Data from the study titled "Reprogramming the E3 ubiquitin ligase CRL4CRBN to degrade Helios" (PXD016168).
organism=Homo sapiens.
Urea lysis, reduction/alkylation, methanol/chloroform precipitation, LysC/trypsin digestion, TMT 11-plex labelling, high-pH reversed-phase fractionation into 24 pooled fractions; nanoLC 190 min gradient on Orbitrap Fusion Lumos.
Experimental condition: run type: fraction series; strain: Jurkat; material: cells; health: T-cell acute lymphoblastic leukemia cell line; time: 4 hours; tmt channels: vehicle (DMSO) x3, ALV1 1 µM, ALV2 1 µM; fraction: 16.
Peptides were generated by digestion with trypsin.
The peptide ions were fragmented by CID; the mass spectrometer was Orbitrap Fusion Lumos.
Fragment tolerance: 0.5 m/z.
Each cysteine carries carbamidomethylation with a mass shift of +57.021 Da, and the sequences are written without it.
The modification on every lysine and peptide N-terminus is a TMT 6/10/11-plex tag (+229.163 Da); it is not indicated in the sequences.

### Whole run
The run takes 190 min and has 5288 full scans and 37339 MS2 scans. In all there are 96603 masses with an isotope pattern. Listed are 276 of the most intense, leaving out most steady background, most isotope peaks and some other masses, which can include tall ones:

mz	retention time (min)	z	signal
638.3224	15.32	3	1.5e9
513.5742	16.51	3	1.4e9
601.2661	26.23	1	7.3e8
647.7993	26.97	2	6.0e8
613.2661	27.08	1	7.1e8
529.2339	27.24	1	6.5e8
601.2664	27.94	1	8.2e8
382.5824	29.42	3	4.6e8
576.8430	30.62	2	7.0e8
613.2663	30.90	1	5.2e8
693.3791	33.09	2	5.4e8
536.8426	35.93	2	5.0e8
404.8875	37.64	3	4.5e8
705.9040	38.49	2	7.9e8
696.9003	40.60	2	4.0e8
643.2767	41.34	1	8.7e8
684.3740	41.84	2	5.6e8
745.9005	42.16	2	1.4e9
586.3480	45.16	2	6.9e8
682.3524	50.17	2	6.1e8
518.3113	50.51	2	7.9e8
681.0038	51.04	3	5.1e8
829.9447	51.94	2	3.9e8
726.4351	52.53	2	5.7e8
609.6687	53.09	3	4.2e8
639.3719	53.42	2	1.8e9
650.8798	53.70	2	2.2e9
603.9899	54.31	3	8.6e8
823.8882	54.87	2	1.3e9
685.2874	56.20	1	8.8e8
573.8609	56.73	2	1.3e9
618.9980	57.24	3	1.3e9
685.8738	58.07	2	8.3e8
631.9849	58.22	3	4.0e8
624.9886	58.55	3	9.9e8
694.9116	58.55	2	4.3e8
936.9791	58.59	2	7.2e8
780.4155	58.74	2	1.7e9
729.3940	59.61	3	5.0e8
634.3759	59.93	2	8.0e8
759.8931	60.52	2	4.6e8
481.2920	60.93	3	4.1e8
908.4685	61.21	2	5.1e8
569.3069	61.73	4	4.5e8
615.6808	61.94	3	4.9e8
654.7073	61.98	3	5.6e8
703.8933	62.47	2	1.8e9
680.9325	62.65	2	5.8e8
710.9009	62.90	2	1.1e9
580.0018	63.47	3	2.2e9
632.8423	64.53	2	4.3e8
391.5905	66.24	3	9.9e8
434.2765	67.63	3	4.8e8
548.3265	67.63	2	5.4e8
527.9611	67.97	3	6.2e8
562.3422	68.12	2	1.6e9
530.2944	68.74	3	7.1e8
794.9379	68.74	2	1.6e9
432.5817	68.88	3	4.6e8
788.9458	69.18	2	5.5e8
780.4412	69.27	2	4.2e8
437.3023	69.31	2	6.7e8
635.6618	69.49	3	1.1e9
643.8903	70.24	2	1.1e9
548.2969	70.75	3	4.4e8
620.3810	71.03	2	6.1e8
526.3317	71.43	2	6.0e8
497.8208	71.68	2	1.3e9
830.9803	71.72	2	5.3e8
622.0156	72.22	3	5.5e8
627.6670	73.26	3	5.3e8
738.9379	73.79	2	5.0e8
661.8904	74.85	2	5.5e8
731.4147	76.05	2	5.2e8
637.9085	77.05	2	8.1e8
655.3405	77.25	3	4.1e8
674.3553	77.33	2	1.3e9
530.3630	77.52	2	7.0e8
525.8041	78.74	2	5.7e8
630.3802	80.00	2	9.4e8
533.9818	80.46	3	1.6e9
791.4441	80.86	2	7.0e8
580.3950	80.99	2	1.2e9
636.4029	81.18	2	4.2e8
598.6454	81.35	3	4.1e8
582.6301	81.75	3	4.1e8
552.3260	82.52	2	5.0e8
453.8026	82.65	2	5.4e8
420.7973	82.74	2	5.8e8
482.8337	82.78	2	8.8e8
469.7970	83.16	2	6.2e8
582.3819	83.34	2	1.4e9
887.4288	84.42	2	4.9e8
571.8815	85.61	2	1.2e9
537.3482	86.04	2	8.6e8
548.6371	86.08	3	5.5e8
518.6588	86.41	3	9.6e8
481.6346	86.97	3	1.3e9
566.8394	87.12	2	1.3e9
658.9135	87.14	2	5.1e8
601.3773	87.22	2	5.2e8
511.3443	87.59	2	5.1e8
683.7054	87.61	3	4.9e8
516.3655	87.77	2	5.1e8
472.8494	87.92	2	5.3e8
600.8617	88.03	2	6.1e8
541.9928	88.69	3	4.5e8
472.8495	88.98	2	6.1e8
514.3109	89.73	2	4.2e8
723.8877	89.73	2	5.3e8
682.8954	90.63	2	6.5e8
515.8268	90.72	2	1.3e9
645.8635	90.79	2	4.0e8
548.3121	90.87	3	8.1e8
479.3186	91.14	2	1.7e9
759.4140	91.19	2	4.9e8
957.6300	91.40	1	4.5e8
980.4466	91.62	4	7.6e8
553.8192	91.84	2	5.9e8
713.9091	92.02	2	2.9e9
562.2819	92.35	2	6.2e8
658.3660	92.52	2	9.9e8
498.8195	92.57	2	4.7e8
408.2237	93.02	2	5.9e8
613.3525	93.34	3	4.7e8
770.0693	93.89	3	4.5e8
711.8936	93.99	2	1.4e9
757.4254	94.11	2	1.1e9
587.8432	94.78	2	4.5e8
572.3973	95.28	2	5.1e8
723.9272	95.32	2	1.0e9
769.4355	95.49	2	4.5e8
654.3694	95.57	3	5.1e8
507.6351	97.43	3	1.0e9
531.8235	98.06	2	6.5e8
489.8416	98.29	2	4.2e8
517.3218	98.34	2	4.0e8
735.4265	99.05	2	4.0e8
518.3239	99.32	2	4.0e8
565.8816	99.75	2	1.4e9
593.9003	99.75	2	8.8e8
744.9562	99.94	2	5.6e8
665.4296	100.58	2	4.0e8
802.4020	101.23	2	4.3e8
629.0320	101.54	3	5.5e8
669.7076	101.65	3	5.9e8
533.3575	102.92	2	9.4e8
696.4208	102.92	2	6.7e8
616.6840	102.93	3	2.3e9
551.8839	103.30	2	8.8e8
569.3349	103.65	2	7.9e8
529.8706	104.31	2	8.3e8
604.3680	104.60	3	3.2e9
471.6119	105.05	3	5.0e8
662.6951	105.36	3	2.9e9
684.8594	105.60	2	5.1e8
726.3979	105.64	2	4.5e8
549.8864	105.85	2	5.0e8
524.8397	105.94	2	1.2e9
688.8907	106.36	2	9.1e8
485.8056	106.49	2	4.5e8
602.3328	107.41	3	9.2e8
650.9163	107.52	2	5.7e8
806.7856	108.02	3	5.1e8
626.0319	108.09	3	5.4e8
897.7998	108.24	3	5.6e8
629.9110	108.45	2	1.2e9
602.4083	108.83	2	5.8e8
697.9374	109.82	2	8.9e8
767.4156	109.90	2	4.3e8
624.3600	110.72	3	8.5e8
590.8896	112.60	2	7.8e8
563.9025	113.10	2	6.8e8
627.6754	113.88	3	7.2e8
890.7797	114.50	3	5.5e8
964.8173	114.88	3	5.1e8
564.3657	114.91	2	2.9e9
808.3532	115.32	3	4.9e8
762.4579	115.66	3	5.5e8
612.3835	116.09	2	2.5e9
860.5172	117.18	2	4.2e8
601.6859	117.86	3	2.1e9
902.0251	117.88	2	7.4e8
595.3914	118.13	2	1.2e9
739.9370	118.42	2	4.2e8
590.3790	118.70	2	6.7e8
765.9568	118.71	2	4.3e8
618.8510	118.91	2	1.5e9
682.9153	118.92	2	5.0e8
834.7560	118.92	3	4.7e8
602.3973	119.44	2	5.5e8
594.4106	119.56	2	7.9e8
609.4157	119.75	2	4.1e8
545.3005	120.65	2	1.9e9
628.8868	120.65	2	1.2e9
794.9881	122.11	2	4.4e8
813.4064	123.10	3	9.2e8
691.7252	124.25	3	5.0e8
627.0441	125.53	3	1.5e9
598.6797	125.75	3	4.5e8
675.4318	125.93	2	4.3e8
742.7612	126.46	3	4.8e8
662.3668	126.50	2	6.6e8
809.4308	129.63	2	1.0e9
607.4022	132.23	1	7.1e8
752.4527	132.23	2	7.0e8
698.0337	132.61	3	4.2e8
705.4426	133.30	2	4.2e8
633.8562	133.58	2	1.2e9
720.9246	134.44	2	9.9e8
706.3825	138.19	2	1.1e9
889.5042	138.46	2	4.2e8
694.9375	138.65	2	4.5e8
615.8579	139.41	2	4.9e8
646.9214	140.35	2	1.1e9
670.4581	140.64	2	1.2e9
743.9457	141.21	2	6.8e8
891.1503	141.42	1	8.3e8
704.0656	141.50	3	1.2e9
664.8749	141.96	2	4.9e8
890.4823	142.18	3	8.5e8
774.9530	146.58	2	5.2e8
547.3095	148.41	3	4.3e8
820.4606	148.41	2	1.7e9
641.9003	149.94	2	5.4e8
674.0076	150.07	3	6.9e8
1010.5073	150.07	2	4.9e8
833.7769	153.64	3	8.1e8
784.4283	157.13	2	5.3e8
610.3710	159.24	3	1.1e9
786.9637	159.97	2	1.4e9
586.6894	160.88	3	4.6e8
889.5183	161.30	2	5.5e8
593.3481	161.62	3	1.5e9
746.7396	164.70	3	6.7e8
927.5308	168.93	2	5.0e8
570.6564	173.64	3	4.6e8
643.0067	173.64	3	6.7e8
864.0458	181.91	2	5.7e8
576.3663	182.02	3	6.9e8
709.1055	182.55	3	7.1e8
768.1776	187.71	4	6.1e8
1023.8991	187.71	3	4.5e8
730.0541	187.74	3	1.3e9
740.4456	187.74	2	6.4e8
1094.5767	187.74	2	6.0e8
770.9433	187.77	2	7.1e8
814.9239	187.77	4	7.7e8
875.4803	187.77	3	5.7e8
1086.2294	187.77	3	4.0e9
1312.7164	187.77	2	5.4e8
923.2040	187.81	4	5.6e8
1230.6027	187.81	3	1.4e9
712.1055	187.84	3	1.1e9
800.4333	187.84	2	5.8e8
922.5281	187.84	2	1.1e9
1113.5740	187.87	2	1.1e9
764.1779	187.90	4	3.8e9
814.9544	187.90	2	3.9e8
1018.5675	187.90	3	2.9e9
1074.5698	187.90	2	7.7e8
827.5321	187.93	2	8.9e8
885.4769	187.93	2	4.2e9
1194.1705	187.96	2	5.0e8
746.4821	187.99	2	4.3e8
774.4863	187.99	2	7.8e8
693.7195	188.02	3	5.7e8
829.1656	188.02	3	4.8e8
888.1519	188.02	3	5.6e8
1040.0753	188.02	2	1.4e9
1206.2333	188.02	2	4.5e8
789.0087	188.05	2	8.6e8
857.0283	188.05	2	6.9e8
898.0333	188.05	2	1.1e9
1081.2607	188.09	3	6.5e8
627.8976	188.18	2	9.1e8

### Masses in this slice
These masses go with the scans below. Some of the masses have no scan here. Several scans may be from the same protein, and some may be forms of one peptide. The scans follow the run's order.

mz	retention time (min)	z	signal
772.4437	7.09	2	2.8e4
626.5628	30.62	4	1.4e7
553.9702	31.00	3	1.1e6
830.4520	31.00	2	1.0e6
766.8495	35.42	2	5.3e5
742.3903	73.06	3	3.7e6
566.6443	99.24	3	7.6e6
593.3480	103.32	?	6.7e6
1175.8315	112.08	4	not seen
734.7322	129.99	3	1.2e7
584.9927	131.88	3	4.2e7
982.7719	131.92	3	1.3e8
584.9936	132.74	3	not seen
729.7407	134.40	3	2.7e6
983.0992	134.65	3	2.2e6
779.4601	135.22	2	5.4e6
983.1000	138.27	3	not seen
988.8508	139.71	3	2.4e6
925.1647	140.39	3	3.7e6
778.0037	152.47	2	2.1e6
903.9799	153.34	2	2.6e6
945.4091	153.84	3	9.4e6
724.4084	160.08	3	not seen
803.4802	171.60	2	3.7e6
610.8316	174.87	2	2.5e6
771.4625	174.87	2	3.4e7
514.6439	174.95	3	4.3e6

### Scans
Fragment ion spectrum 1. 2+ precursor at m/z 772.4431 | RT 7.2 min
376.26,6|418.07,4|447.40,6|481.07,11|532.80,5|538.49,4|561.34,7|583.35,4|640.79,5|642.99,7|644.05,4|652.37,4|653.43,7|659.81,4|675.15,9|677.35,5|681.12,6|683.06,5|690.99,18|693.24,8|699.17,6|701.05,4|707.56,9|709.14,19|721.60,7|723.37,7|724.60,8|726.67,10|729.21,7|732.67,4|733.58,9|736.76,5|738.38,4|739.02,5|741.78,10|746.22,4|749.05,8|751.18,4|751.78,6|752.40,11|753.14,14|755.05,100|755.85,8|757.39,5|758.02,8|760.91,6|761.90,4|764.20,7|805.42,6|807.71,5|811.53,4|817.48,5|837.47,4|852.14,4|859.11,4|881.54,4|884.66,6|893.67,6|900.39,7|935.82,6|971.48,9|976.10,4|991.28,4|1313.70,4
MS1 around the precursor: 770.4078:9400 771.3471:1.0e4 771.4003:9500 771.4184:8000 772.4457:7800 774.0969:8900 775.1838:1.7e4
Ions assigned: no ion series assigned
Possible peptides: unknown

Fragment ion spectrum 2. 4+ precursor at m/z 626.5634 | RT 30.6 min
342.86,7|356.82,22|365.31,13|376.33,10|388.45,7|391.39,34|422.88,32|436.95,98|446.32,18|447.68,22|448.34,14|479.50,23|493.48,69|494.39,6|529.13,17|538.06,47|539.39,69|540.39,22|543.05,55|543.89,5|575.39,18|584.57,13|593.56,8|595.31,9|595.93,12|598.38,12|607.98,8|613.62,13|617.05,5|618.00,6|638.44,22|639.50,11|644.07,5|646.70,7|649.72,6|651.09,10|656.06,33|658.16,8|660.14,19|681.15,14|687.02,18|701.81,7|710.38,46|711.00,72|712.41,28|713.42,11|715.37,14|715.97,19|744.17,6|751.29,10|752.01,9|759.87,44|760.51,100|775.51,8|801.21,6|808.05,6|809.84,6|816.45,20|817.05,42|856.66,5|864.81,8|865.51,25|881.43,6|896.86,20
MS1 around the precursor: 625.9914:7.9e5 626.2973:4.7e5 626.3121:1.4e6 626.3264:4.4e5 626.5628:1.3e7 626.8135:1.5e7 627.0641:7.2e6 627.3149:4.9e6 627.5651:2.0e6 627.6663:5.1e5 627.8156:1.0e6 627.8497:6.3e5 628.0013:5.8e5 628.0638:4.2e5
Ions assigned:
376.33,y1 +K
539.39,y2 +Y
638.44,y3 +V
775.51,y4 +H
388.45,y4(2+)
538.06,y7(2+) +GNQ
595.31,y8(2+) +D
660.14,y9(2+) +E
759.87,y11(2+) +VT
816.45,y12(2+) +I
896.86,y13(2+) +C
687.02,y15(3+) +EH
446.32,b2 +SE
575.39,b3 +E
712.41,b4 +H
356.82,b4(2+)
436.95,b5(2+) +C
493.48,b6(2+) +I
543.05,b7(2+) +V
593.56,b8(2+) +T
715.37,b10(2+) +ED
744.17,b11(2+) +G
656.06,b15(3+)
584.57,b8-H2O(2+)
710.38,y10(2+) or b16(3+)
540.39,y2 13C
639.50,y3 13C
713.42,b4 13C
Possible peptides:
- SEEHCIVTEDGNQHVYK - secure
From: Pyridine nucleotide-disulfide oxidoreductase domain-containing protein 1 (PYROXD1, Q8WU10)

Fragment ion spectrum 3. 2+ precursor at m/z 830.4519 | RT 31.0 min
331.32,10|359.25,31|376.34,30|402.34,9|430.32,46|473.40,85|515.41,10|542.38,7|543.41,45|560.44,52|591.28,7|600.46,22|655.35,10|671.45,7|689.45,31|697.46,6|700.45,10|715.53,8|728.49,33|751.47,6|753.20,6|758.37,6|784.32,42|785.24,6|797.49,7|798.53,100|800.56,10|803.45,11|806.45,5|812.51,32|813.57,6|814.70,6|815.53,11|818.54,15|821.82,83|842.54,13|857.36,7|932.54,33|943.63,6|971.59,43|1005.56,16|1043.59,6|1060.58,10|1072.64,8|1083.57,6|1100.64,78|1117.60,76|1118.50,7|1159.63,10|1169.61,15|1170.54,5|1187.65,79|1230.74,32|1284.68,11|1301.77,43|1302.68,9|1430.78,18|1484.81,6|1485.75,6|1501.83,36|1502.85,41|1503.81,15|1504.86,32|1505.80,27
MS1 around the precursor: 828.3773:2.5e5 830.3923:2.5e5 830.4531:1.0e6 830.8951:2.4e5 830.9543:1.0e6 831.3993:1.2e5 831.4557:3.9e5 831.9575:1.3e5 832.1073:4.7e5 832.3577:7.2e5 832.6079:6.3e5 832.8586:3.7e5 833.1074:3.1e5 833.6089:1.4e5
Ions assigned:
376.34,y1 +K
473.40,y2 +P
560.44,y3 +S
689.45,y4 +E
818.54,y5 +E
932.54,y6 +N
1060.58,y7 +Q
1117.60,y8 +G
1230.74,y9 +L
1301.77,y10 +A
359.25,b1 +E
430.32,b2 +A
543.41,b3 +L
600.46,b4 +G
728.49,b5 +Q
842.54,b6 +N
971.59,b7 +E
1100.64,b8 +E
1187.65,b9 +S
1284.68,b10 +P
542.38,y3-H2O
671.45,y4-H2O
800.56,y5-H2O
1043.59,y7-NH3
1083.57,b8-NH3
1169.61,b9-H2O
331.32,a1
402.34,a2
515.41,a3
700.45,a5
943.63,a7
1072.64,a8
1159.63,a9
821.82,prec-H2O(2+)
1118.50,y8 13C
1302.68,y10 13C
Possible peptides:
- EALGQNEESPK - secure
From: tRNA endonuclease ANKZF1 (ANKZF1, Q9H8Y5)

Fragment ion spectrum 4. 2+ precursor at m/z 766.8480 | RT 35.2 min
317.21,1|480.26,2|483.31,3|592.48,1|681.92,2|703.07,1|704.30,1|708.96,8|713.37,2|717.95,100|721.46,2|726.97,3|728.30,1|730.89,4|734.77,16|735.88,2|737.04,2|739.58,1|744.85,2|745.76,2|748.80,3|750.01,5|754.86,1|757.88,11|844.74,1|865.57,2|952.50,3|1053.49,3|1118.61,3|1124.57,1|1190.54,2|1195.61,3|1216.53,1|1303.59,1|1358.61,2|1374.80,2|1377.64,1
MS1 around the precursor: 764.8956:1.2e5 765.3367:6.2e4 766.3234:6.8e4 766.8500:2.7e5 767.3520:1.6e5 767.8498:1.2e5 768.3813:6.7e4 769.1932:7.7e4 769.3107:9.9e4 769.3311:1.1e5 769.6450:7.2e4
Ions assigned:
480.26,y4
1190.54,y9
1053.49,b6
1195.61,b8 +AA
1358.61,b9 +Y
757.88,prec-H2O(2+)
Possible peptides:
- LCCTCEAAYR - probable
From: Protrudin (ZFYVE27, Q5T4F4)

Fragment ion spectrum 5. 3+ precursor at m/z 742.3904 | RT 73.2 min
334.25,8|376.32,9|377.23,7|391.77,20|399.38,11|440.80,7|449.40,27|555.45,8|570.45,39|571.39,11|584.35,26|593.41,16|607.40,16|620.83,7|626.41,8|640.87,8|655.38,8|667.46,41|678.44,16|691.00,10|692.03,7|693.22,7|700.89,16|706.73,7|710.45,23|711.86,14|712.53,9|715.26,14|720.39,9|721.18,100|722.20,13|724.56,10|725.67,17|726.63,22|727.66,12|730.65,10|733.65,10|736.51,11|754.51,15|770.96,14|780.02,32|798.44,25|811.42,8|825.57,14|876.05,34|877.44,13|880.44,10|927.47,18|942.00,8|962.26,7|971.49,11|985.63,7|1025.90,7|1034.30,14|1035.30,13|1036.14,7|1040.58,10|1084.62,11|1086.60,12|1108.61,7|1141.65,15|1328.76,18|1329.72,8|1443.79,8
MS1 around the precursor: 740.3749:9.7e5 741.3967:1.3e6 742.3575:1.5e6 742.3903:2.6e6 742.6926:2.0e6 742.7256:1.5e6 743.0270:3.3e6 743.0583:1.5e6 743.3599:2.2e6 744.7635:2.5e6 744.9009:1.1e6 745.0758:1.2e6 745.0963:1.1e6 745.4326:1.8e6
Ions assigned:
667.46,y7
754.51,y8 +S
825.57,y9 +A
985.63,y10 +C
1086.60,y11 +T
1328.76,y13 +LE
1443.79,y14 +D
942.00,y18(2+)
391.77,b5(2+)
449.40,b6(2+) +D
620.83,b9(2+) +LET
700.89,b10(2+) +C
877.44,b14(2+)
962.26,b16(2+) +GL
570.45,y6 or b3
770.96,b12-H2O(2+) or y15-H2O(2+)
780.02,y15(2+) or b12(2+)
1329.72,y13 13C
Possible peptides:
- LARPDDLETCASPPGLAGR - secure
From: Leucine-rich repeat and fibronectin type-III domain-containing protein 4 (LRFN4, Q6PJG9)

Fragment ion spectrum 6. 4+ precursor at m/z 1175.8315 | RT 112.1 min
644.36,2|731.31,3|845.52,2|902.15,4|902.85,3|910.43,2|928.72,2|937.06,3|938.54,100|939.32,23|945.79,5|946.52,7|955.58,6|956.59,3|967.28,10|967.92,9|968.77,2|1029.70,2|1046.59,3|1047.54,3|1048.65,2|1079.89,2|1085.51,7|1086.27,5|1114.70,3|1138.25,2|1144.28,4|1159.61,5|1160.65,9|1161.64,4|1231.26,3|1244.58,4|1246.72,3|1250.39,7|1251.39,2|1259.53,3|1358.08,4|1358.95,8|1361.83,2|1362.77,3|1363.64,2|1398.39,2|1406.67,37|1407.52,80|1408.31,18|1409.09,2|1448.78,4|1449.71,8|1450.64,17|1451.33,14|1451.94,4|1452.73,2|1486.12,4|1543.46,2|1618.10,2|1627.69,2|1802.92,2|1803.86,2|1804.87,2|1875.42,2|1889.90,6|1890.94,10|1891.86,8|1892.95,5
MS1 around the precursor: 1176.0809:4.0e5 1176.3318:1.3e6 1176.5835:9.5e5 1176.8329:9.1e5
Ions assigned:
967.92,y13(2+)
1406.67,y22(2+)
1449.71,y23(2+) +S
967.28,y23(3+)
1046.59,b7
1159.61,b8 +I
1246.72,b9 +S
1361.83,b10 +D
1448.78,b11 +S
1802.92,b15
1889.90,b16 +S
1803.86,b15 13C
Possible peptides:
- DPSCQTQISDSPADASPPTGLPDAEDSEVSSQKPIEEK - probable
From: Zinc finger ZZ-type and EF-hand domain-containing protein 1 (ZZEF1, O43149)

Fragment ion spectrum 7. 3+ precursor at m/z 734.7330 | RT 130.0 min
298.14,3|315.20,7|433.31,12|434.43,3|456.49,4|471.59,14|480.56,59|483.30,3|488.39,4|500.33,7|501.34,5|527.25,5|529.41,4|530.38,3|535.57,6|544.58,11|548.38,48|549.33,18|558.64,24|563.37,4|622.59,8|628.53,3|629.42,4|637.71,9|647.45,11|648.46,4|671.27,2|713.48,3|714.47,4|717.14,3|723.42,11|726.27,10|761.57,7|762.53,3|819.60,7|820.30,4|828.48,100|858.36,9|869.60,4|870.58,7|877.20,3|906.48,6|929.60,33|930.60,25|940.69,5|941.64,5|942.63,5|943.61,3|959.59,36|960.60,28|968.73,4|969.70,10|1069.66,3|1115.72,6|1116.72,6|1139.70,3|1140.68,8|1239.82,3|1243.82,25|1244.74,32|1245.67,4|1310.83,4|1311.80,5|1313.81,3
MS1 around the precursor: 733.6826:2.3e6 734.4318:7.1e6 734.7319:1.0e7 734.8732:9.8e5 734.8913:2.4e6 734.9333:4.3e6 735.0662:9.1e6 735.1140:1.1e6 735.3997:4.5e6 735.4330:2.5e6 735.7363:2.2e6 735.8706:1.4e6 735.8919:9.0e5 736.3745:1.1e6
Ions assigned:
433.31,y2 +GK
548.38,y3 +D
647.45,y4 +V
761.57,y5 +N
959.59,y7 +PT
480.56,y7(2+)
544.58,y8(2+) +Q
637.71,y9(2+) +W
456.49,b2 +LL
713.48,b4 +EQ
929.60,b6 +SE
1115.72,b7 +W
558.64,b7(2+)
1243.82,b8 +Q
622.59,b8(2+)
629.42,y4-H2O
471.59,y7-H2O(2+)
1069.66,y8-H2O
434.43,y2 13C
549.33,y3 13C
648.46,y4 13C
762.53,y5 13C
960.60,y7 13C
Possible peptides:
- LLEQSEWQPTNVDGK - secure
From: Interferon regulatory factor 1 (IRF1, P10914)

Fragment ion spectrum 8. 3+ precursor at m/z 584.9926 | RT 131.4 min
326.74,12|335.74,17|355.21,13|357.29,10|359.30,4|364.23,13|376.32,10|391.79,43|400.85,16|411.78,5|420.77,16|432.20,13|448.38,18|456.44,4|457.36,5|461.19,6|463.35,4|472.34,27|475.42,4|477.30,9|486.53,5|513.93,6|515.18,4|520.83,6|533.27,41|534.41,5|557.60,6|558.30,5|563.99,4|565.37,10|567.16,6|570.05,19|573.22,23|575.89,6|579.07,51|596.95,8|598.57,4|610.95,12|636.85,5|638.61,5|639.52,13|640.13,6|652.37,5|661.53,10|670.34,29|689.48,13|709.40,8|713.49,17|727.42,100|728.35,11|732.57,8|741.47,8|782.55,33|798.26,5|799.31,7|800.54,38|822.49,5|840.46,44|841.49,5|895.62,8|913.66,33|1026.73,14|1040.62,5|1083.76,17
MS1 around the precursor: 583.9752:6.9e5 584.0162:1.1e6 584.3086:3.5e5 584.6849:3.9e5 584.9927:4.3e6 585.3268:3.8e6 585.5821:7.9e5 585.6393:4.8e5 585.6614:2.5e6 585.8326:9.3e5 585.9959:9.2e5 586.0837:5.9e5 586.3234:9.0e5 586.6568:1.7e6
Ions assigned:
432.20,y3 +CPR
533.27,y4 +T
670.34,y5 +H
335.74,y5(2+)
727.42,y6 +G
364.23,y6(2+)
840.46,y7 +L
420.77,y7(2+)
477.30,y8(2+) +L
1040.62,y9 +S
520.83,y9(2+)
359.30,b1 +E
472.34,b2 +I
713.49,b4 +LQ
357.29,b4(2+)
800.54,b5 +S
400.85,b5(2+)
913.66,b6 +L
457.36,b6(2+)
1026.73,b7 +L
513.93,b7(2+)
1083.76,b8 +G
610.95,b9(2+) +H
661.53,b10(2+) +T
741.47,b11(2+) +C
709.40,y6-H2O
355.21,y6-H2O(2+)
822.49,y7-H2O
411.78,y7-H2O(2+)
782.55,b5-H2O
895.62,b6-H2O
448.38,b6-H2O(2+)
579.07,prec-H2O(3+)
534.41,y4 13C
728.35,y6 13C
841.49,y7 13C
Possible peptides:
- EILQSLLGHTCPR - secure
From: T-cell surface glycoprotein CD1e, membrane-associated (CD1E, P15812)

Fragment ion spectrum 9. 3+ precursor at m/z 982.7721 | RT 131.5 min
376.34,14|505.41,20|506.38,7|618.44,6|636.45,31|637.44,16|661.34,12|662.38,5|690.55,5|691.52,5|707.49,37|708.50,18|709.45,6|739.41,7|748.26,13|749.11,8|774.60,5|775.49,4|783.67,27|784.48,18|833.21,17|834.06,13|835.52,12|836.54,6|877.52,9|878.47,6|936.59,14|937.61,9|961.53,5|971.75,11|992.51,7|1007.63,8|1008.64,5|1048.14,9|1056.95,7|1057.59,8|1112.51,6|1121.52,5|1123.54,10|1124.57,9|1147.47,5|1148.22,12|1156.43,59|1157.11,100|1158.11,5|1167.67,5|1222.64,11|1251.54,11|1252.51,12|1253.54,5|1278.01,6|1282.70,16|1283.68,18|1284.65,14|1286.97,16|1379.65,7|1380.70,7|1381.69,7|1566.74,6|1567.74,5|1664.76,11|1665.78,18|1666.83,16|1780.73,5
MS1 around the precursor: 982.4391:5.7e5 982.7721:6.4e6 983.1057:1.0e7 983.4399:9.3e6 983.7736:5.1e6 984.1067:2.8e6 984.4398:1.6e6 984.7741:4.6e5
Ions assigned:
376.34,y1 +K
505.41,y2 +E
636.45,y3 +M
707.49,y4 +A
835.52,y5 +Q
936.59,y6 +T
1007.63,y7 +A
1167.67,y8 +C
1282.70,y9 +D
1381.69,y10 +V
661.34,b4
877.52,b6 +SE
992.51,b7 +D
1123.54,b8 +M
1251.54,b9 +Q
1379.65,b10 +Q
783.67,b12(2+) +DA
1664.76,b13 +V
833.21,b13(2+)
1156.43,b19(2+)
618.44,y3-H2O
774.60,b12-H2O(2+)
961.53,b15-H2O(2+)
748.26,b11(2+) or b5
506.38,y2 13C
637.44,y3 13C
662.38,b4 13C
708.50,y4 13C
836.54,y5 13C
878.47,b6 13C
937.61,y6 13C
1008.64,y7 13C
1124.57,b8 13C
1380.70,b10 13C
Possible peptides:
- NADMSEDMQQDAVDCATQAMEK - secure
From: Dynein light chain 2, cytoplasmic (DYNLL2, Q96FJ2)

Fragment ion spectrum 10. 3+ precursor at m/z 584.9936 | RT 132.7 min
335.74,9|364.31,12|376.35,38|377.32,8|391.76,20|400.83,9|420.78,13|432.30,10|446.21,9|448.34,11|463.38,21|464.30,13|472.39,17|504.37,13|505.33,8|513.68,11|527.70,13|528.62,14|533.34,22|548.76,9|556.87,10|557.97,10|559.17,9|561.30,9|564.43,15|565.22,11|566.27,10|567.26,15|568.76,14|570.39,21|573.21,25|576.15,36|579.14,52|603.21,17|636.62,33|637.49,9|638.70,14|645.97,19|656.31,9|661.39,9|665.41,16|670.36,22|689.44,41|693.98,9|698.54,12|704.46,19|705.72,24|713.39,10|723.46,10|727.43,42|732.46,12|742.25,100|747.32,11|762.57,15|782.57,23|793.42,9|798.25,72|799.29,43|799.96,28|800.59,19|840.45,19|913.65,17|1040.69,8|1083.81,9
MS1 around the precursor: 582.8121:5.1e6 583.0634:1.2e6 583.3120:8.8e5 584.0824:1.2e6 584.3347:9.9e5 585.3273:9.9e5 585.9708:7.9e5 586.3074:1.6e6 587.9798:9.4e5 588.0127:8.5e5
The same precursor as scan 8. Shared peaks include scan 8's y4, y5, y5(2+), y6, y6(2+), y7, y7(2+) and y9.
Ions assigned:
432.30,y3 +CPR
533.34,y4 +T
670.36,y5 +H
335.74,y5(2+)
727.43,y6 +G
364.31,y6(2+)
840.45,y7 +L
420.78,y7(2+)
1040.69,y9 +SL
472.39,b2 +EI
800.59,b5 +LQS
913.65,b6 +L
1083.81,b8 +LG
661.39,b10(2+) +HT
782.57,b5-H2O
579.14,prec-H2O(3+)
Possible peptides:
- EILQSLLGHTCPR - secure
From: T-cell surface glycoprotein CD1e, membrane-associated (CD1E, P15812)

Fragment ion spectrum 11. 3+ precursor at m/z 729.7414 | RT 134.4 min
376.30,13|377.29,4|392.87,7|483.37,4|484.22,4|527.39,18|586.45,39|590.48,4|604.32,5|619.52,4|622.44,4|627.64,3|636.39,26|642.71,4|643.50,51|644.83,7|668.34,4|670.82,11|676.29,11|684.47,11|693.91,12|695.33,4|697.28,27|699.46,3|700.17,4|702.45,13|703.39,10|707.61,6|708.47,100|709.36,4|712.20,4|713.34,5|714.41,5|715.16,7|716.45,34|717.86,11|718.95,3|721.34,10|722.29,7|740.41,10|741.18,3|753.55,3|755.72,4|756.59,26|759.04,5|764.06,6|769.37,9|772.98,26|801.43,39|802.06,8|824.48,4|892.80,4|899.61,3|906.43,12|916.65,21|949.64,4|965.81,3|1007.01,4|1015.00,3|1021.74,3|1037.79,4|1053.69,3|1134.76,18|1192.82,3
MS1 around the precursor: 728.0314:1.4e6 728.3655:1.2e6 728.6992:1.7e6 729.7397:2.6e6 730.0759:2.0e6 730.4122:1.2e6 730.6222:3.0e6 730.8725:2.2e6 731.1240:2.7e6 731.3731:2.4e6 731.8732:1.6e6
Ions assigned:
376.30,y1 +K
586.45,y3 +PI
643.50,y4 +G
756.59,y5 +L
916.65,y6 +C
1053.69,y7 +H
527.39,y7(2+)
676.29,y10(2+) +PSI
824.48,y13(2+) +LSP
740.41,b4
1134.76,b8
636.39,b9(2+) +H
716.45,b10(2+) +C
772.98,b11(2+) +L
801.43,b12(2+) +G
899.61,y6-NH3
906.43,b14(2+) or y14(2+)
Possible peptides:
- M(ox)YLSPPSIHCLGPIK - secure
From: Vam6/Vps39-like protein (VPS39, Q96JC1)

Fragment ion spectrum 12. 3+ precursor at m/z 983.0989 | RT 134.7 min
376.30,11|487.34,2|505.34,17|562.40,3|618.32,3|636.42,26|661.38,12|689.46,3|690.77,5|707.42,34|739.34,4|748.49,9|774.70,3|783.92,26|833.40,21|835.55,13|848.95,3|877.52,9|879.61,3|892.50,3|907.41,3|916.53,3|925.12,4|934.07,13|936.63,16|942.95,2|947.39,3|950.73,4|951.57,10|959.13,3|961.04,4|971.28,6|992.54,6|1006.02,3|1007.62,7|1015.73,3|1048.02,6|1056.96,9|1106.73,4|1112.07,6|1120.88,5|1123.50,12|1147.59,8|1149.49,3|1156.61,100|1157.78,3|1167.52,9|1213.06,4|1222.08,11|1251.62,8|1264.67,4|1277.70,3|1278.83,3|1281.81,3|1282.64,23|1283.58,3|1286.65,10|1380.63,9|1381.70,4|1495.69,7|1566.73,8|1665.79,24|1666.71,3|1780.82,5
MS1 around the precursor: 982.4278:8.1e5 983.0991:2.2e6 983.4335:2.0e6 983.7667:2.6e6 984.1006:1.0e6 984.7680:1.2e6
Relative to scan 9, the neutral mass is about 0.98 Da heavier. Recurring here: that scan's y2, y3, y4, y5, y6, y7, y8 and y9.
Ions assigned:
376.30,y1 +K
505.34,y2 +E
636.42,y3 +M
707.42,y4 +A
835.55,y5 +Q
936.63,y6 +T
1007.62,y7 +A
1167.52,y8 +C
1282.64,y9 +D
848.95,y13(2+)
661.38,b4
877.52,b6 +SE
992.54,b7 +D
1123.50,b8 +M
1251.62,b9 +Q
1380.63,b10 +Q(deam)
1495.69,b11 +D
1566.73,b12 +A
783.92,b12(2+)
1665.79,b13 +V
833.40,b13(2+)
1780.82,b14 +D
1056.96,b17(2+) +CAT
1156.61,b19(2+) +QA
1222.08,b20(2+) +M
1286.65,b21(2+) +E
487.34,y2-H2O
618.32,y3-H2O
689.46,y4-H2O
1264.67,y9-H2O
739.34,b11-H2O(2+)
1048.02,b17-H2O(2+)
1112.07,b18-H2O(2+)
1147.59,b19-H2O(2+)
1213.06,b20-H2O(2+)
1277.70,b21-H2O(2+)
748.49,b5 or b11(2+)
1283.58,y9 13C
1666.71,b13 13C
Possible peptides:
- NADMSEDMQQ(deam)DAVDCATQAMEK - probable
- NADMSEDMQ(deam)QDAVDCATQAMEK - outside chance
From: Dynein light chain 2, cytoplasmic (DYNLL2, Q96FJ2)

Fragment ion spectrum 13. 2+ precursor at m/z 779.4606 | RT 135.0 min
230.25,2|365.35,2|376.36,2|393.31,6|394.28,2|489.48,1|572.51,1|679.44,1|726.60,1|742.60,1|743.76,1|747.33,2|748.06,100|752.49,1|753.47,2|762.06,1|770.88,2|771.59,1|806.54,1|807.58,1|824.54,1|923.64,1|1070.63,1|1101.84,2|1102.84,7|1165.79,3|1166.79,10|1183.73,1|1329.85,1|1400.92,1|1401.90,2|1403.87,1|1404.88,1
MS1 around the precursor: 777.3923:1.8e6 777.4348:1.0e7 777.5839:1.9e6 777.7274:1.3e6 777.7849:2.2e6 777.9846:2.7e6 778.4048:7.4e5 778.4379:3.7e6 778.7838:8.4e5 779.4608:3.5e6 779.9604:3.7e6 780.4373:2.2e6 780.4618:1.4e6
Ions assigned:
376.36,y1 +K
489.48,y2 +L
1165.79,y8
393.31,b1 +Y
752.49,b4 +PYV
365.35,a1
394.28,b1 13C
Possible peptides:
- YPYVAVM(ox)LK - probable
From: COMM domain-containing protein 6 (COMMD6, Q7Z4G1)

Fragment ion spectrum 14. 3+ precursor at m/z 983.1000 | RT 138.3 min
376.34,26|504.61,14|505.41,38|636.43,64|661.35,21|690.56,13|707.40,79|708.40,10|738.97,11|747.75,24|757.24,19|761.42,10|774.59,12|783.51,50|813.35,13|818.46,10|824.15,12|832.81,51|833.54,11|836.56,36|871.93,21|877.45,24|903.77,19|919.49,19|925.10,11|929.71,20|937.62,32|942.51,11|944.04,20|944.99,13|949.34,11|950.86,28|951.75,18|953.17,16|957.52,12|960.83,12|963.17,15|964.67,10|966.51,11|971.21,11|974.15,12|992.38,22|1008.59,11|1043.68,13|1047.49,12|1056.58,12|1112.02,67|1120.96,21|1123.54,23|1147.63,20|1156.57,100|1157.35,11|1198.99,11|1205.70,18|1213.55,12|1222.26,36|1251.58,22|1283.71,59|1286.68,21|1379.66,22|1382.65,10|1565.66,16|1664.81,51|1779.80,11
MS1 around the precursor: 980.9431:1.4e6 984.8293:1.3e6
Same precursor as scan 12, but 4 min later. A modification may sit on another residue here, which would move the fragments between the two sites. Shared peaks include that scan's b17(2+), b19(2+), b20(2+), b21(2+), y1, y2, y3 and y4.
Ions assigned:
376.34,y1 +K
505.41,y2 +E
636.43,y3 +M
707.40,y4 +A
836.56,y5 +Q(deam)
937.62,y6 +T
1008.59,y7 +A
1283.71,y9 +DC
1382.65,y10 +V
661.35,b4
877.45,b6 +SE
992.38,b7 +D
1123.54,b8 +M
1251.58,b9 +Q
1379.66,b10 +Q
747.75,b11(2+) +D
1565.66,b12 +A
783.51,b12(2+)
1664.81,b13 +V
832.81,b13(2+)
1779.80,b14 +D
1056.58,b17(2+) +CAT
1120.96,b18(2+) +Q(deam)
1156.57,b19(2+) +A
1222.26,b20(2+) +M
1286.68,b21(2+) +E
818.46,y5-H2O
919.49,y6-H2O
738.97,b11-H2O(2+)
774.59,b12-H2O(2+)
824.15,b13-H2O(2+)
1047.49,b17-H2O(2+)
1112.02,b18-H2O(2+)
1147.63,b19-H2O(2+)
708.40,y4 13C
Possible peptides:
- NADMSEDMQQDAVDCATQ(deam)AMEK - secure
From: Dynein light chain 2, cytoplasmic (DYNLL2, Q96FJ2)

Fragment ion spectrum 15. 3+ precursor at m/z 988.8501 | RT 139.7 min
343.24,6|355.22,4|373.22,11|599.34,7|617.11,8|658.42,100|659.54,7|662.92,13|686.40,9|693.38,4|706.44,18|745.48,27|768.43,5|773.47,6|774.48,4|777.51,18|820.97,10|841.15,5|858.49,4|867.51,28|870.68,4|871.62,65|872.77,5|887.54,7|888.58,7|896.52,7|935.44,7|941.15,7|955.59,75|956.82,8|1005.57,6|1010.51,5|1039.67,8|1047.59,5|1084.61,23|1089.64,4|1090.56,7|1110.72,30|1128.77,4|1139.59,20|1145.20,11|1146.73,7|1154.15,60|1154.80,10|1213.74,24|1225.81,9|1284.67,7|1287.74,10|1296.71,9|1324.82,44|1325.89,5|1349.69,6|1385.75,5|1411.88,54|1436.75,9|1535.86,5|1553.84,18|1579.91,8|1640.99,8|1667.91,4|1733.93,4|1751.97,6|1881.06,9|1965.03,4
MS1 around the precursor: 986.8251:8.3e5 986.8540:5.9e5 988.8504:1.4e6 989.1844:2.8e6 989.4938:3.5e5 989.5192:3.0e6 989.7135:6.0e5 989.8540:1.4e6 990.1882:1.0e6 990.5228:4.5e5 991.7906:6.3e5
Ions assigned:
373.22,y3 +PTR
658.42,y6 +PST
745.48,y7 +S
858.49,y8 +L
955.59,y9 +P
1084.61,y10 +E
1213.74,y11 +E
1284.67,y12 +A
1385.75,y13 +T
693.38,y13(2+)
1553.84,y15 +PA
777.51,y15(2+)
1640.99,y16 +S
820.97,y16(2+)
870.68,y17(2+) +V
1047.59,y21(2+)
343.24,b1 +L
871.62,b7
1039.67,b9 +PA
1225.81,b11 +AD
1324.82,b12 +V
662.92,b12(2+)
1411.88,b13 +S
706.44,b13(2+)
1579.91,b15 +PA
841.15,b16(2+) +T
1751.97,b17 +A
1881.06,b18 +E
941.15,b18(2+)
1005.57,b19(2+) +E
1154.15,b22(2+) +PLS
1296.71,b25(2+) +PST
355.22,y3-H2O
1535.86,y15-H2O
768.43,y15-H2O(2+)
1733.93,b17-H2O
867.51,b17-H2O(2+)
1145.20,b22-H2O(2+)
1287.74,b25-H2O(2+)
1110.72,b10 or b21(2+)
659.54,y6 13C
872.77,b7 13C
1325.89,b12 13C
Possible peptides:
- LPSSSGLPAADVSPATAEEPLSPSTPTR - secure
From: Zinc finger ZZ-type and EF-hand domain-containing protein 1 (ZZEF1, O43149)

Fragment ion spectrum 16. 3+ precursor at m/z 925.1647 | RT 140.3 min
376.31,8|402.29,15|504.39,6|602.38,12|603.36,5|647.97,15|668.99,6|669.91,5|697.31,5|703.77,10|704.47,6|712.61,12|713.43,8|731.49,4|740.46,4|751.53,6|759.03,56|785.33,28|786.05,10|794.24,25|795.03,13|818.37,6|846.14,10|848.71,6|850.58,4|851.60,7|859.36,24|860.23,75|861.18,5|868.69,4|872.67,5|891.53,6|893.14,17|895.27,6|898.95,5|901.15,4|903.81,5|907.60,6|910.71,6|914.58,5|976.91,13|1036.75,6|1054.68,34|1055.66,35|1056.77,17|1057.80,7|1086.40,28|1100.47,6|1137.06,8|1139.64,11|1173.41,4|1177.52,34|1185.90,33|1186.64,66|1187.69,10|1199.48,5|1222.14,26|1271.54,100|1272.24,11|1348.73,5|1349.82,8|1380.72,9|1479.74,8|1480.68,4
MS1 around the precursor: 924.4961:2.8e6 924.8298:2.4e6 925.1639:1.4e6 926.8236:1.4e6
Ions assigned:
402.29,y4
602.38,y6 +TV
1054.68,y10
1348.73,y12 +YM
751.53,b5
376.31,b5(2+)
850.58,b6 +V
668.99,b11(2+)
712.61,b12(2+) +S
794.24,b13(2+) +Y
859.36,b14(2+) +M
785.33,b13-H2O(2+) or b13-NH3(2+)
1185.90,b20(2+) or y11
603.36,y6 13C
Possible peptides:
- HLSIAVAATDQSYMPQQVTVAVGR selected as M+2 - favoured
- HLSIAVAATDQSYMPQQ(deam)VTVAVGR selected as M+1 - outside chance
- HLSIAVAATDQSYMPQ(deam)QVTVAVGR selected as M+1 - outside chance
From: Zinc finger ZZ-type and EF-hand domain-containing protein 1 (ZZEF1, O43149)

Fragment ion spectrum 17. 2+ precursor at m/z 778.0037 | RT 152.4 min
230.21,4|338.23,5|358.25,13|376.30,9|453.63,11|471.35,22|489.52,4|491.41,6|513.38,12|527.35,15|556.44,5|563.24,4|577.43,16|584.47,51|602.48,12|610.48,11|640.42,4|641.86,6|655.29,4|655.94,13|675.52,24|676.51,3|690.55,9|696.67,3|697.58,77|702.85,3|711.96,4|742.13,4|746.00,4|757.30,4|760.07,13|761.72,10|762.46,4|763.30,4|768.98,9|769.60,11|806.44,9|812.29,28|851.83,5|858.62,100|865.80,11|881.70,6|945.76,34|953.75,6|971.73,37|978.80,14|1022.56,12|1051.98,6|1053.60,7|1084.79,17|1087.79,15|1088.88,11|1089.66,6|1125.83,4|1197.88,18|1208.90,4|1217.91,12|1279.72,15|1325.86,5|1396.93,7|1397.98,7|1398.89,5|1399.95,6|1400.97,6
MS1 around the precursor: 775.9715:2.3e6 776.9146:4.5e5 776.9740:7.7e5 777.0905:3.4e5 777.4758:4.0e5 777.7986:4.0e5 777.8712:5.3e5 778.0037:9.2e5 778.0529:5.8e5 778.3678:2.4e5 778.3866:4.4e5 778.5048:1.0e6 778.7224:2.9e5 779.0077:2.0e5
Ions assigned:
376.30,y1 +K
577.43,y4 +GSG
690.55,y5 +L
761.72,y6 +A
858.62,y7 +P
971.73,y8 +L
1084.79,y9 +I
1197.88,y10 +L
358.25,b1 +Q
471.35,b2 +L
584.47,b3 +I
697.58,b4 +L
865.80,b6 +PA
978.80,b7 +L
953.75,y8-H2O
556.44,a3
768.98,prec-H2O(2+)
Possible peptides:
- QLILPALGSGK - secure
From: Pseudouridylate synthase RPUSD4, mitochondrial (RPUSD4, Q96CM3)

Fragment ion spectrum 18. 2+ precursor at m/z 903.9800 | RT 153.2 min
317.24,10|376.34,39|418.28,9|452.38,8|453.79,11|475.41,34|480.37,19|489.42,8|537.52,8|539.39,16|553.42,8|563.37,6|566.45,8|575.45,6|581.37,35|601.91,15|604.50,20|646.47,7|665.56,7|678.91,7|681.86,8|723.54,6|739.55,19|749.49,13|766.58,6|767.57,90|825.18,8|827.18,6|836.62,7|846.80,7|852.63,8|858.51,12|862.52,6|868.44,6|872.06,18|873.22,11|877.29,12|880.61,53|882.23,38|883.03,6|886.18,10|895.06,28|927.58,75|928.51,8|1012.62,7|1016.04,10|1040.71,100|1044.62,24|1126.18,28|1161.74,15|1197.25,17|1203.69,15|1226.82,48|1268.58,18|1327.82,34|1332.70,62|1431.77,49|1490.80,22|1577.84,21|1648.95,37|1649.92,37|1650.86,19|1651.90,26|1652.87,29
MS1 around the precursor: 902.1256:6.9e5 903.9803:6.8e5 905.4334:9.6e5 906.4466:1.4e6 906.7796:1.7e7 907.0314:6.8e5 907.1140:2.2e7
Ions assigned:
376.34,y1 +K
475.41,y2 +V
604.50,y3 +E
767.57,y4 +Y
927.58,y5 +C
1040.71,y6 +L
1226.82,y7 +W
1327.82,y8 +T
1490.80,y9 +Y
317.24,b1 +S
480.37,b2 +Y
581.37,b3 +T
880.61,b5 +WL
1203.69,b7 +CY
1332.70,b8 +E
1431.77,b9 +V
563.37,b3-H2O
749.49,b4-H2O
862.52,b5-H2O
452.38,a2
553.42,a3
739.55,a4
852.63,a5
1012.62,a6
895.06,prec-H2O(2+)
928.51,y5 13C
Possible peptides:
- SYTWLCYEVK - secure
From: DNA dC->dU-editing enzyme APOBEC-3D (APOBEC3D, Q96AK3) (or a close relative)

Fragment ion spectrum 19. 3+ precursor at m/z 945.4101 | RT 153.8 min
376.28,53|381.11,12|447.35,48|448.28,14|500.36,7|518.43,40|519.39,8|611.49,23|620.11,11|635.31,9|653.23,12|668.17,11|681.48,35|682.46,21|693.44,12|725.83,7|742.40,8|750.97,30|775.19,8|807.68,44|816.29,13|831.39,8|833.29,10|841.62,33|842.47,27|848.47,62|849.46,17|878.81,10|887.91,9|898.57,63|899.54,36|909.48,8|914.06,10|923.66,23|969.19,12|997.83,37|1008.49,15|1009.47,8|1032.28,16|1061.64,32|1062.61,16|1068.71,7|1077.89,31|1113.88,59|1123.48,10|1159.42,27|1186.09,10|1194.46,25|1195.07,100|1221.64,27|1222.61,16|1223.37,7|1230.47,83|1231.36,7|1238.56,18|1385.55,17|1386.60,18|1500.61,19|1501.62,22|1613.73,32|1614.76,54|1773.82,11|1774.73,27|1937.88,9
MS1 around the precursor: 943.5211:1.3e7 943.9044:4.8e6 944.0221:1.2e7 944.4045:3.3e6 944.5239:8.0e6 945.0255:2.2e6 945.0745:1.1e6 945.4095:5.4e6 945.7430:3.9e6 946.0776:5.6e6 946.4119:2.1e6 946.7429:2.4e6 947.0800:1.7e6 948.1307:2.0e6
Ions assigned:
376.28,y1 +K
447.35,y2 +A
518.43,y3 +A
681.48,y4 +Y
841.62,y5 +C
898.57,y6 +G
1061.64,y7 +Y
1221.64,y8 +C
611.49,y8(2+)
668.17,y9(2+) +L
725.83,y10(2+) +D
914.06,y13(2+) +DDF
635.31,b3 +MNC
848.47,b5 +NV
1008.49,b6 +C
1123.48,b7 +D
1238.56,b8 +D
1385.55,b9 +F
693.44,b9(2+)
1500.61,b10 +D
750.97,b10(2+)
1613.73,b11 +L
807.68,b11(2+)
1773.82,b12 +C
969.19,b13(2+) +Y
997.83,b14(2+) +G
1077.89,b15(2+) +C
1159.42,b16(2+) +Y
1194.46,b17(2+) +A
1230.47,b18(2+) +A
500.36,y3-H2O
831.39,b5-NH3
1068.71,b15-H2O(2+)
448.28,y2 13C
519.39,y3 13C
849.46,b5 13C
899.54,y6 13C
1009.47,b6 13C
1062.61,y7 13C
1222.61,y8 13C
1386.60,b9 13C
Possible peptides:
- MNCNVCDDFDLCYGCYAAK - secure
From: Zinc finger ZZ-type and EF-hand domain-containing protein 1 (ZZEF1, O43149)

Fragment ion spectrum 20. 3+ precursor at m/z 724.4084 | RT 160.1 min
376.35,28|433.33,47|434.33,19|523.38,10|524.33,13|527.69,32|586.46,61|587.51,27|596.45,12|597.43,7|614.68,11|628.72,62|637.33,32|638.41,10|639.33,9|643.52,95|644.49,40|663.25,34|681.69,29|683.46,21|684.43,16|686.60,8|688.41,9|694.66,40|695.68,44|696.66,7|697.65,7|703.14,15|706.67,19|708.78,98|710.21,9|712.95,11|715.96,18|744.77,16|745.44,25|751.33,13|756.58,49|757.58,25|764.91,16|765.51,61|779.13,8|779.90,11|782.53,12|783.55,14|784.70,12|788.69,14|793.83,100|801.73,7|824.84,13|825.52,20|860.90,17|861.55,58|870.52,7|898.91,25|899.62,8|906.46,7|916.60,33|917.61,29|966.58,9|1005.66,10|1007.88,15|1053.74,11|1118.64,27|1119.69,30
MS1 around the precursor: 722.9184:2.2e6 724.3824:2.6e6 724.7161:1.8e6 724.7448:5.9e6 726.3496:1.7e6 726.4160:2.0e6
Compared with scan 11, the neutral mass is about 16.00 Da lighter. Recurring here: that scan's y1, y3, y4, y5, y6, y7, y7(2+) and y13(2+). Shifted by that mass, divided by the ion's charge: that scan's b8 to 1118.64, b9(2+) to 628.72, b10(2+) to 708.78, b11(2+) to 764.91, b12(2+) to 793.83.
Ions assigned:
376.35,y1 +K
586.46,y3 +PI
643.52,y4 +G
756.58,y5 +L
916.60,y6 +C
1053.74,y7 +H
527.69,y7(2+)
824.84,y13(2+)
906.46,y14(2+) +Y
524.33,b2 +MY
637.33,b3 +L
1005.66,b7
1118.64,b8 +I
628.72,b9(2+) +H
708.78,b10(2+) +C
764.91,b11(2+) +L
793.83,b12(2+) +G
587.51,y3 13C
638.41,b3 13C
644.49,y4 13C
757.58,y5 13C
Possible peptides:
- MYLSPPSIHCLGPIK - secure
From: Vam6/Vps39-like protein (VPS39, Q96JC1)

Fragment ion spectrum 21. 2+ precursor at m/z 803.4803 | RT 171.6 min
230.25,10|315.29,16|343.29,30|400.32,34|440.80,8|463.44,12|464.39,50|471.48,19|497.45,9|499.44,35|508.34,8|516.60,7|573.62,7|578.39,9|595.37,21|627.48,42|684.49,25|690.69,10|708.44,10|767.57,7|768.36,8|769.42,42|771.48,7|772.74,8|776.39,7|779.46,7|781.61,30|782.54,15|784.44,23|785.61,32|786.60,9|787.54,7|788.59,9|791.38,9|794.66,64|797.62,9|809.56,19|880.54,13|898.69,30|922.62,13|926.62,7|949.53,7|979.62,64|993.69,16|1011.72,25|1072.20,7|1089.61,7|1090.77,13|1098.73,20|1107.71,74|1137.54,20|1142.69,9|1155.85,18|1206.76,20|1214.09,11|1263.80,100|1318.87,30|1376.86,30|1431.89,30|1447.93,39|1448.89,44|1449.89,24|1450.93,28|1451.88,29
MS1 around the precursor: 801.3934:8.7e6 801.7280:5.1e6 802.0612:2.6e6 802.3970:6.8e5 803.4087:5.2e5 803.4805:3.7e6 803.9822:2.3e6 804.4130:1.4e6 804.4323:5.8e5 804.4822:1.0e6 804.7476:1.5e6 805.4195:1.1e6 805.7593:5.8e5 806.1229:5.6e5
Ions assigned:
508.34,y4
595.37,y5 +S
708.44,y6 +I
809.56,y7 +T
922.62,y8 +L
979.62,y9 +G
1107.71,y10 +Q
1206.76,y11 +V
1263.80,y12 +G
343.29,b1 +L
400.32,b2 +G
499.44,b3 +V
627.48,b4 +Q
684.49,b5 +G
797.62,b6 +L
898.69,b7 +T
1011.72,b8 +I
1098.73,b9 +S
1155.85,b10 +G
1318.87,b11 +Y
1431.89,b12 +L
578.39,y5-NH3
1089.61,y10-H2O
779.46,b6-H2O
880.54,b7-H2O
993.69,b8-H2O
315.29,a1
471.48,a3
794.66,prec-H2O(2+)
Possible peptides:
- LGVQGLTISGYLR - secure
From: Zinc finger ZZ-type and EF-hand domain-containing protein 1 (ZZEF1, O43149)

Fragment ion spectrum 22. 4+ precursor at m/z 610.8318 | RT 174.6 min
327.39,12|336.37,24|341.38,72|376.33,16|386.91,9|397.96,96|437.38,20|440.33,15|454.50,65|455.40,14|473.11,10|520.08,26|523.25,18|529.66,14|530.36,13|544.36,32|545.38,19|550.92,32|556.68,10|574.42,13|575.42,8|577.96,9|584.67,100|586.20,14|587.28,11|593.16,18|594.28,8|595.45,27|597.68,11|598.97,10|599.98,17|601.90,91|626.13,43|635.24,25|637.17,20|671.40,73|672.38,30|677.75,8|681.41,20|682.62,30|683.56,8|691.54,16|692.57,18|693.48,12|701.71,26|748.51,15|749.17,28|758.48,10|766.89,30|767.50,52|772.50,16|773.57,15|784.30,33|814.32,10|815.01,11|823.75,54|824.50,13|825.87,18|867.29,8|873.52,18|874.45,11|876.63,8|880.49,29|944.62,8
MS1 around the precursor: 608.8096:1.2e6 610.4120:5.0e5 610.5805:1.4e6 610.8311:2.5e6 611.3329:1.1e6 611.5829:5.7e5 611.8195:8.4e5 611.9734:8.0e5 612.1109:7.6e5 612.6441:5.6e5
Ions assigned:
574.42,y4
671.40,y5 +P
772.50,y6 +T
873.52,y7 +T
944.62,y8 +A
637.17,y11(2+) +TLN
701.71,y12(2+) +E
766.89,y13(2+) +M
823.75,y14(2+) +L
544.36,b3 +NSL
681.41,b4 +H
341.38,b4(2+)
397.96,b5(2+) +L
454.50,b6(2+) +L
520.08,b7(2+) +M
584.67,b8(2+) +E
691.54,b10(2+) +TL
748.51,b11(2+) +N
784.30,b12(2+) +A
682.62,b10-H2O(2+)
437.38,y3 or y7(2+)
672.38,y5 13C
874.45,y7 13C
Possible peptides:
- NSLHLLMETLNATTPHYVR selected as M+1 - secure
From: Unconventional myosin-Va (MYO5A, Q9Y4I1)

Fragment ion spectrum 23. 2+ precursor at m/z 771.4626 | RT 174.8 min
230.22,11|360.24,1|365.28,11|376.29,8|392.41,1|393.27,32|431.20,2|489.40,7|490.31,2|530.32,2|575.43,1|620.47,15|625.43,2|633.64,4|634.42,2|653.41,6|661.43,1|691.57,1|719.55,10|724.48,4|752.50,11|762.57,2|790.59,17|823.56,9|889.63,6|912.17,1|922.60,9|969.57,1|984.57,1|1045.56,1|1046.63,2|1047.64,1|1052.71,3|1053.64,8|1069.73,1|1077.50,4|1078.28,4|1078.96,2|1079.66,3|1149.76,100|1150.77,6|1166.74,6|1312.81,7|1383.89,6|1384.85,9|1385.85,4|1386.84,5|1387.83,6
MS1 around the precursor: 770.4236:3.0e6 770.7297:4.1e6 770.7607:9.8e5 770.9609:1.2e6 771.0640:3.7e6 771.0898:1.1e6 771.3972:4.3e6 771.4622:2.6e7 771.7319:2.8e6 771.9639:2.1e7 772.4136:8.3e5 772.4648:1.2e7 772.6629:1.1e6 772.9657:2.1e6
Against scan 13, this peptide measures about 16.00 Da lighter. Recurring here: that scan's b1, b4, y1 and y2. Moved by the same mass: that scan's y8 to 1149.76.
Ions assigned:
376.29,y1 +K
489.40,y2 +L
620.47,y3 +M
719.55,y4 +V
790.59,y5 +A
889.63,y6 +V
1052.71,y7 +Y
1149.76,y8 +P
393.27,b1 +Y
653.41,b3 +PY
752.50,b4 +V
823.56,b5 +A
922.60,b6 +V
1053.64,b7 +M
1166.74,b8 +L
365.28,a1
625.43,a3
724.48,a4
1150.77,y8 13C
Possible peptides:
- YPYVAVMLK - secure
From: COMM domain-containing protein 6 (COMMD6, Q7Z4G1)

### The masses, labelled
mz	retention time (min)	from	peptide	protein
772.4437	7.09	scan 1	unknown	-
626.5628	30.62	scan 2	SEEHCIVTEDGNQHVYK	PYROXD1
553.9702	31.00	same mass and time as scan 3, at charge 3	EALGQNEESPK	ANKZF1
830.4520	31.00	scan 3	EALGQNEESPK	ANKZF1
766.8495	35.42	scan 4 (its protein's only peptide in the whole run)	LCCTCEAAYR	ZFYVE27 (rests on one peptide)
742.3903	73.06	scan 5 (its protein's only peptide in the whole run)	LARPDDLETCASPPGLAGR	LRFN4 (rests on one peptide)
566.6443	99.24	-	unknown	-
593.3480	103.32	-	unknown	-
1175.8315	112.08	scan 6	DPSCQTQISDSPADASPPTGLPDAEDSEVSSQKPIEEK	ZZEF1
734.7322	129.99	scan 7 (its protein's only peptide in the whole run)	LLEQSEWQPTNVDGK	IRF1 (rests on one peptide)
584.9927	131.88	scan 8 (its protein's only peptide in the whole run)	EILQSLLGHTCPR	CD1E (rests on one peptide)
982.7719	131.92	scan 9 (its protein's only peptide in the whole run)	NADMSEDMQQDAVDCATQAMEK	DYNLL2 (rests on one peptide)
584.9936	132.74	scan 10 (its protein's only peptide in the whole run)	EILQSLLGHTCPR	CD1E (rests on one peptide)
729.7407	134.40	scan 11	M(ox)YLSPPSIHCLGPIK	VPS39
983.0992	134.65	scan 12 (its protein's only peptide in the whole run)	NADMSEDMQQ(deam)DAVDCATQAMEK (site uncertain)	DYNLL2 (rests on one peptide)
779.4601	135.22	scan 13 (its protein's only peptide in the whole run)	YPYVAVM(ox)LK	COMMD6 (rests on one peptide)
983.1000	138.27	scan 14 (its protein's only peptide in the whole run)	NADMSEDMQQDAVDCATQ(deam)AMEK	DYNLL2 (rests on one peptide)
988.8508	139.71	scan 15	LPSSSGLPAADVSPATAEEPLSPSTPTR	ZZEF1
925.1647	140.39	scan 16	HLSIAVAATDQSYMPQQVTVAVGR selected as M+2 (uncertain)	ZZEF1
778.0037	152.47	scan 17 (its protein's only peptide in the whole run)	QLILPALGSGK	RPUSD4 (rests on one peptide)
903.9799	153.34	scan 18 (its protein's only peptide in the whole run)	SYTWLCYEVK	APOBEC3D (or a close relative) (rests on one peptide)
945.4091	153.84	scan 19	MNCNVCDDFDLCYGCYAAK	ZZEF1
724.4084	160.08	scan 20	MYLSPPSIHCLGPIK	VPS39
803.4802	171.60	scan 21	LGVQGLTISGYLR	ZZEF1
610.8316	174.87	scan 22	NSLHLLMETLNATTPHYVR selected as M+1	MYO5A
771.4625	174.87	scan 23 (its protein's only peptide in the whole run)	YPYVAVMLK	COMMD6 (rests on one peptide)
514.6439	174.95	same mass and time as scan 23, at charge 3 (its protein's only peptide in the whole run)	YPYVAVMLK	COMMD6 (rests on one peptide)

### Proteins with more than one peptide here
- Scans 6, 15, 16, 19 and 21: 5 peptides of Zinc finger ZZ-type and EF-hand domain-containing protein 1 (ZZEF1, O43149). These scans cover residues 300-323, 692-704, 1497-1524, 1844-1862 and 2034-2071 of its 2961 residues.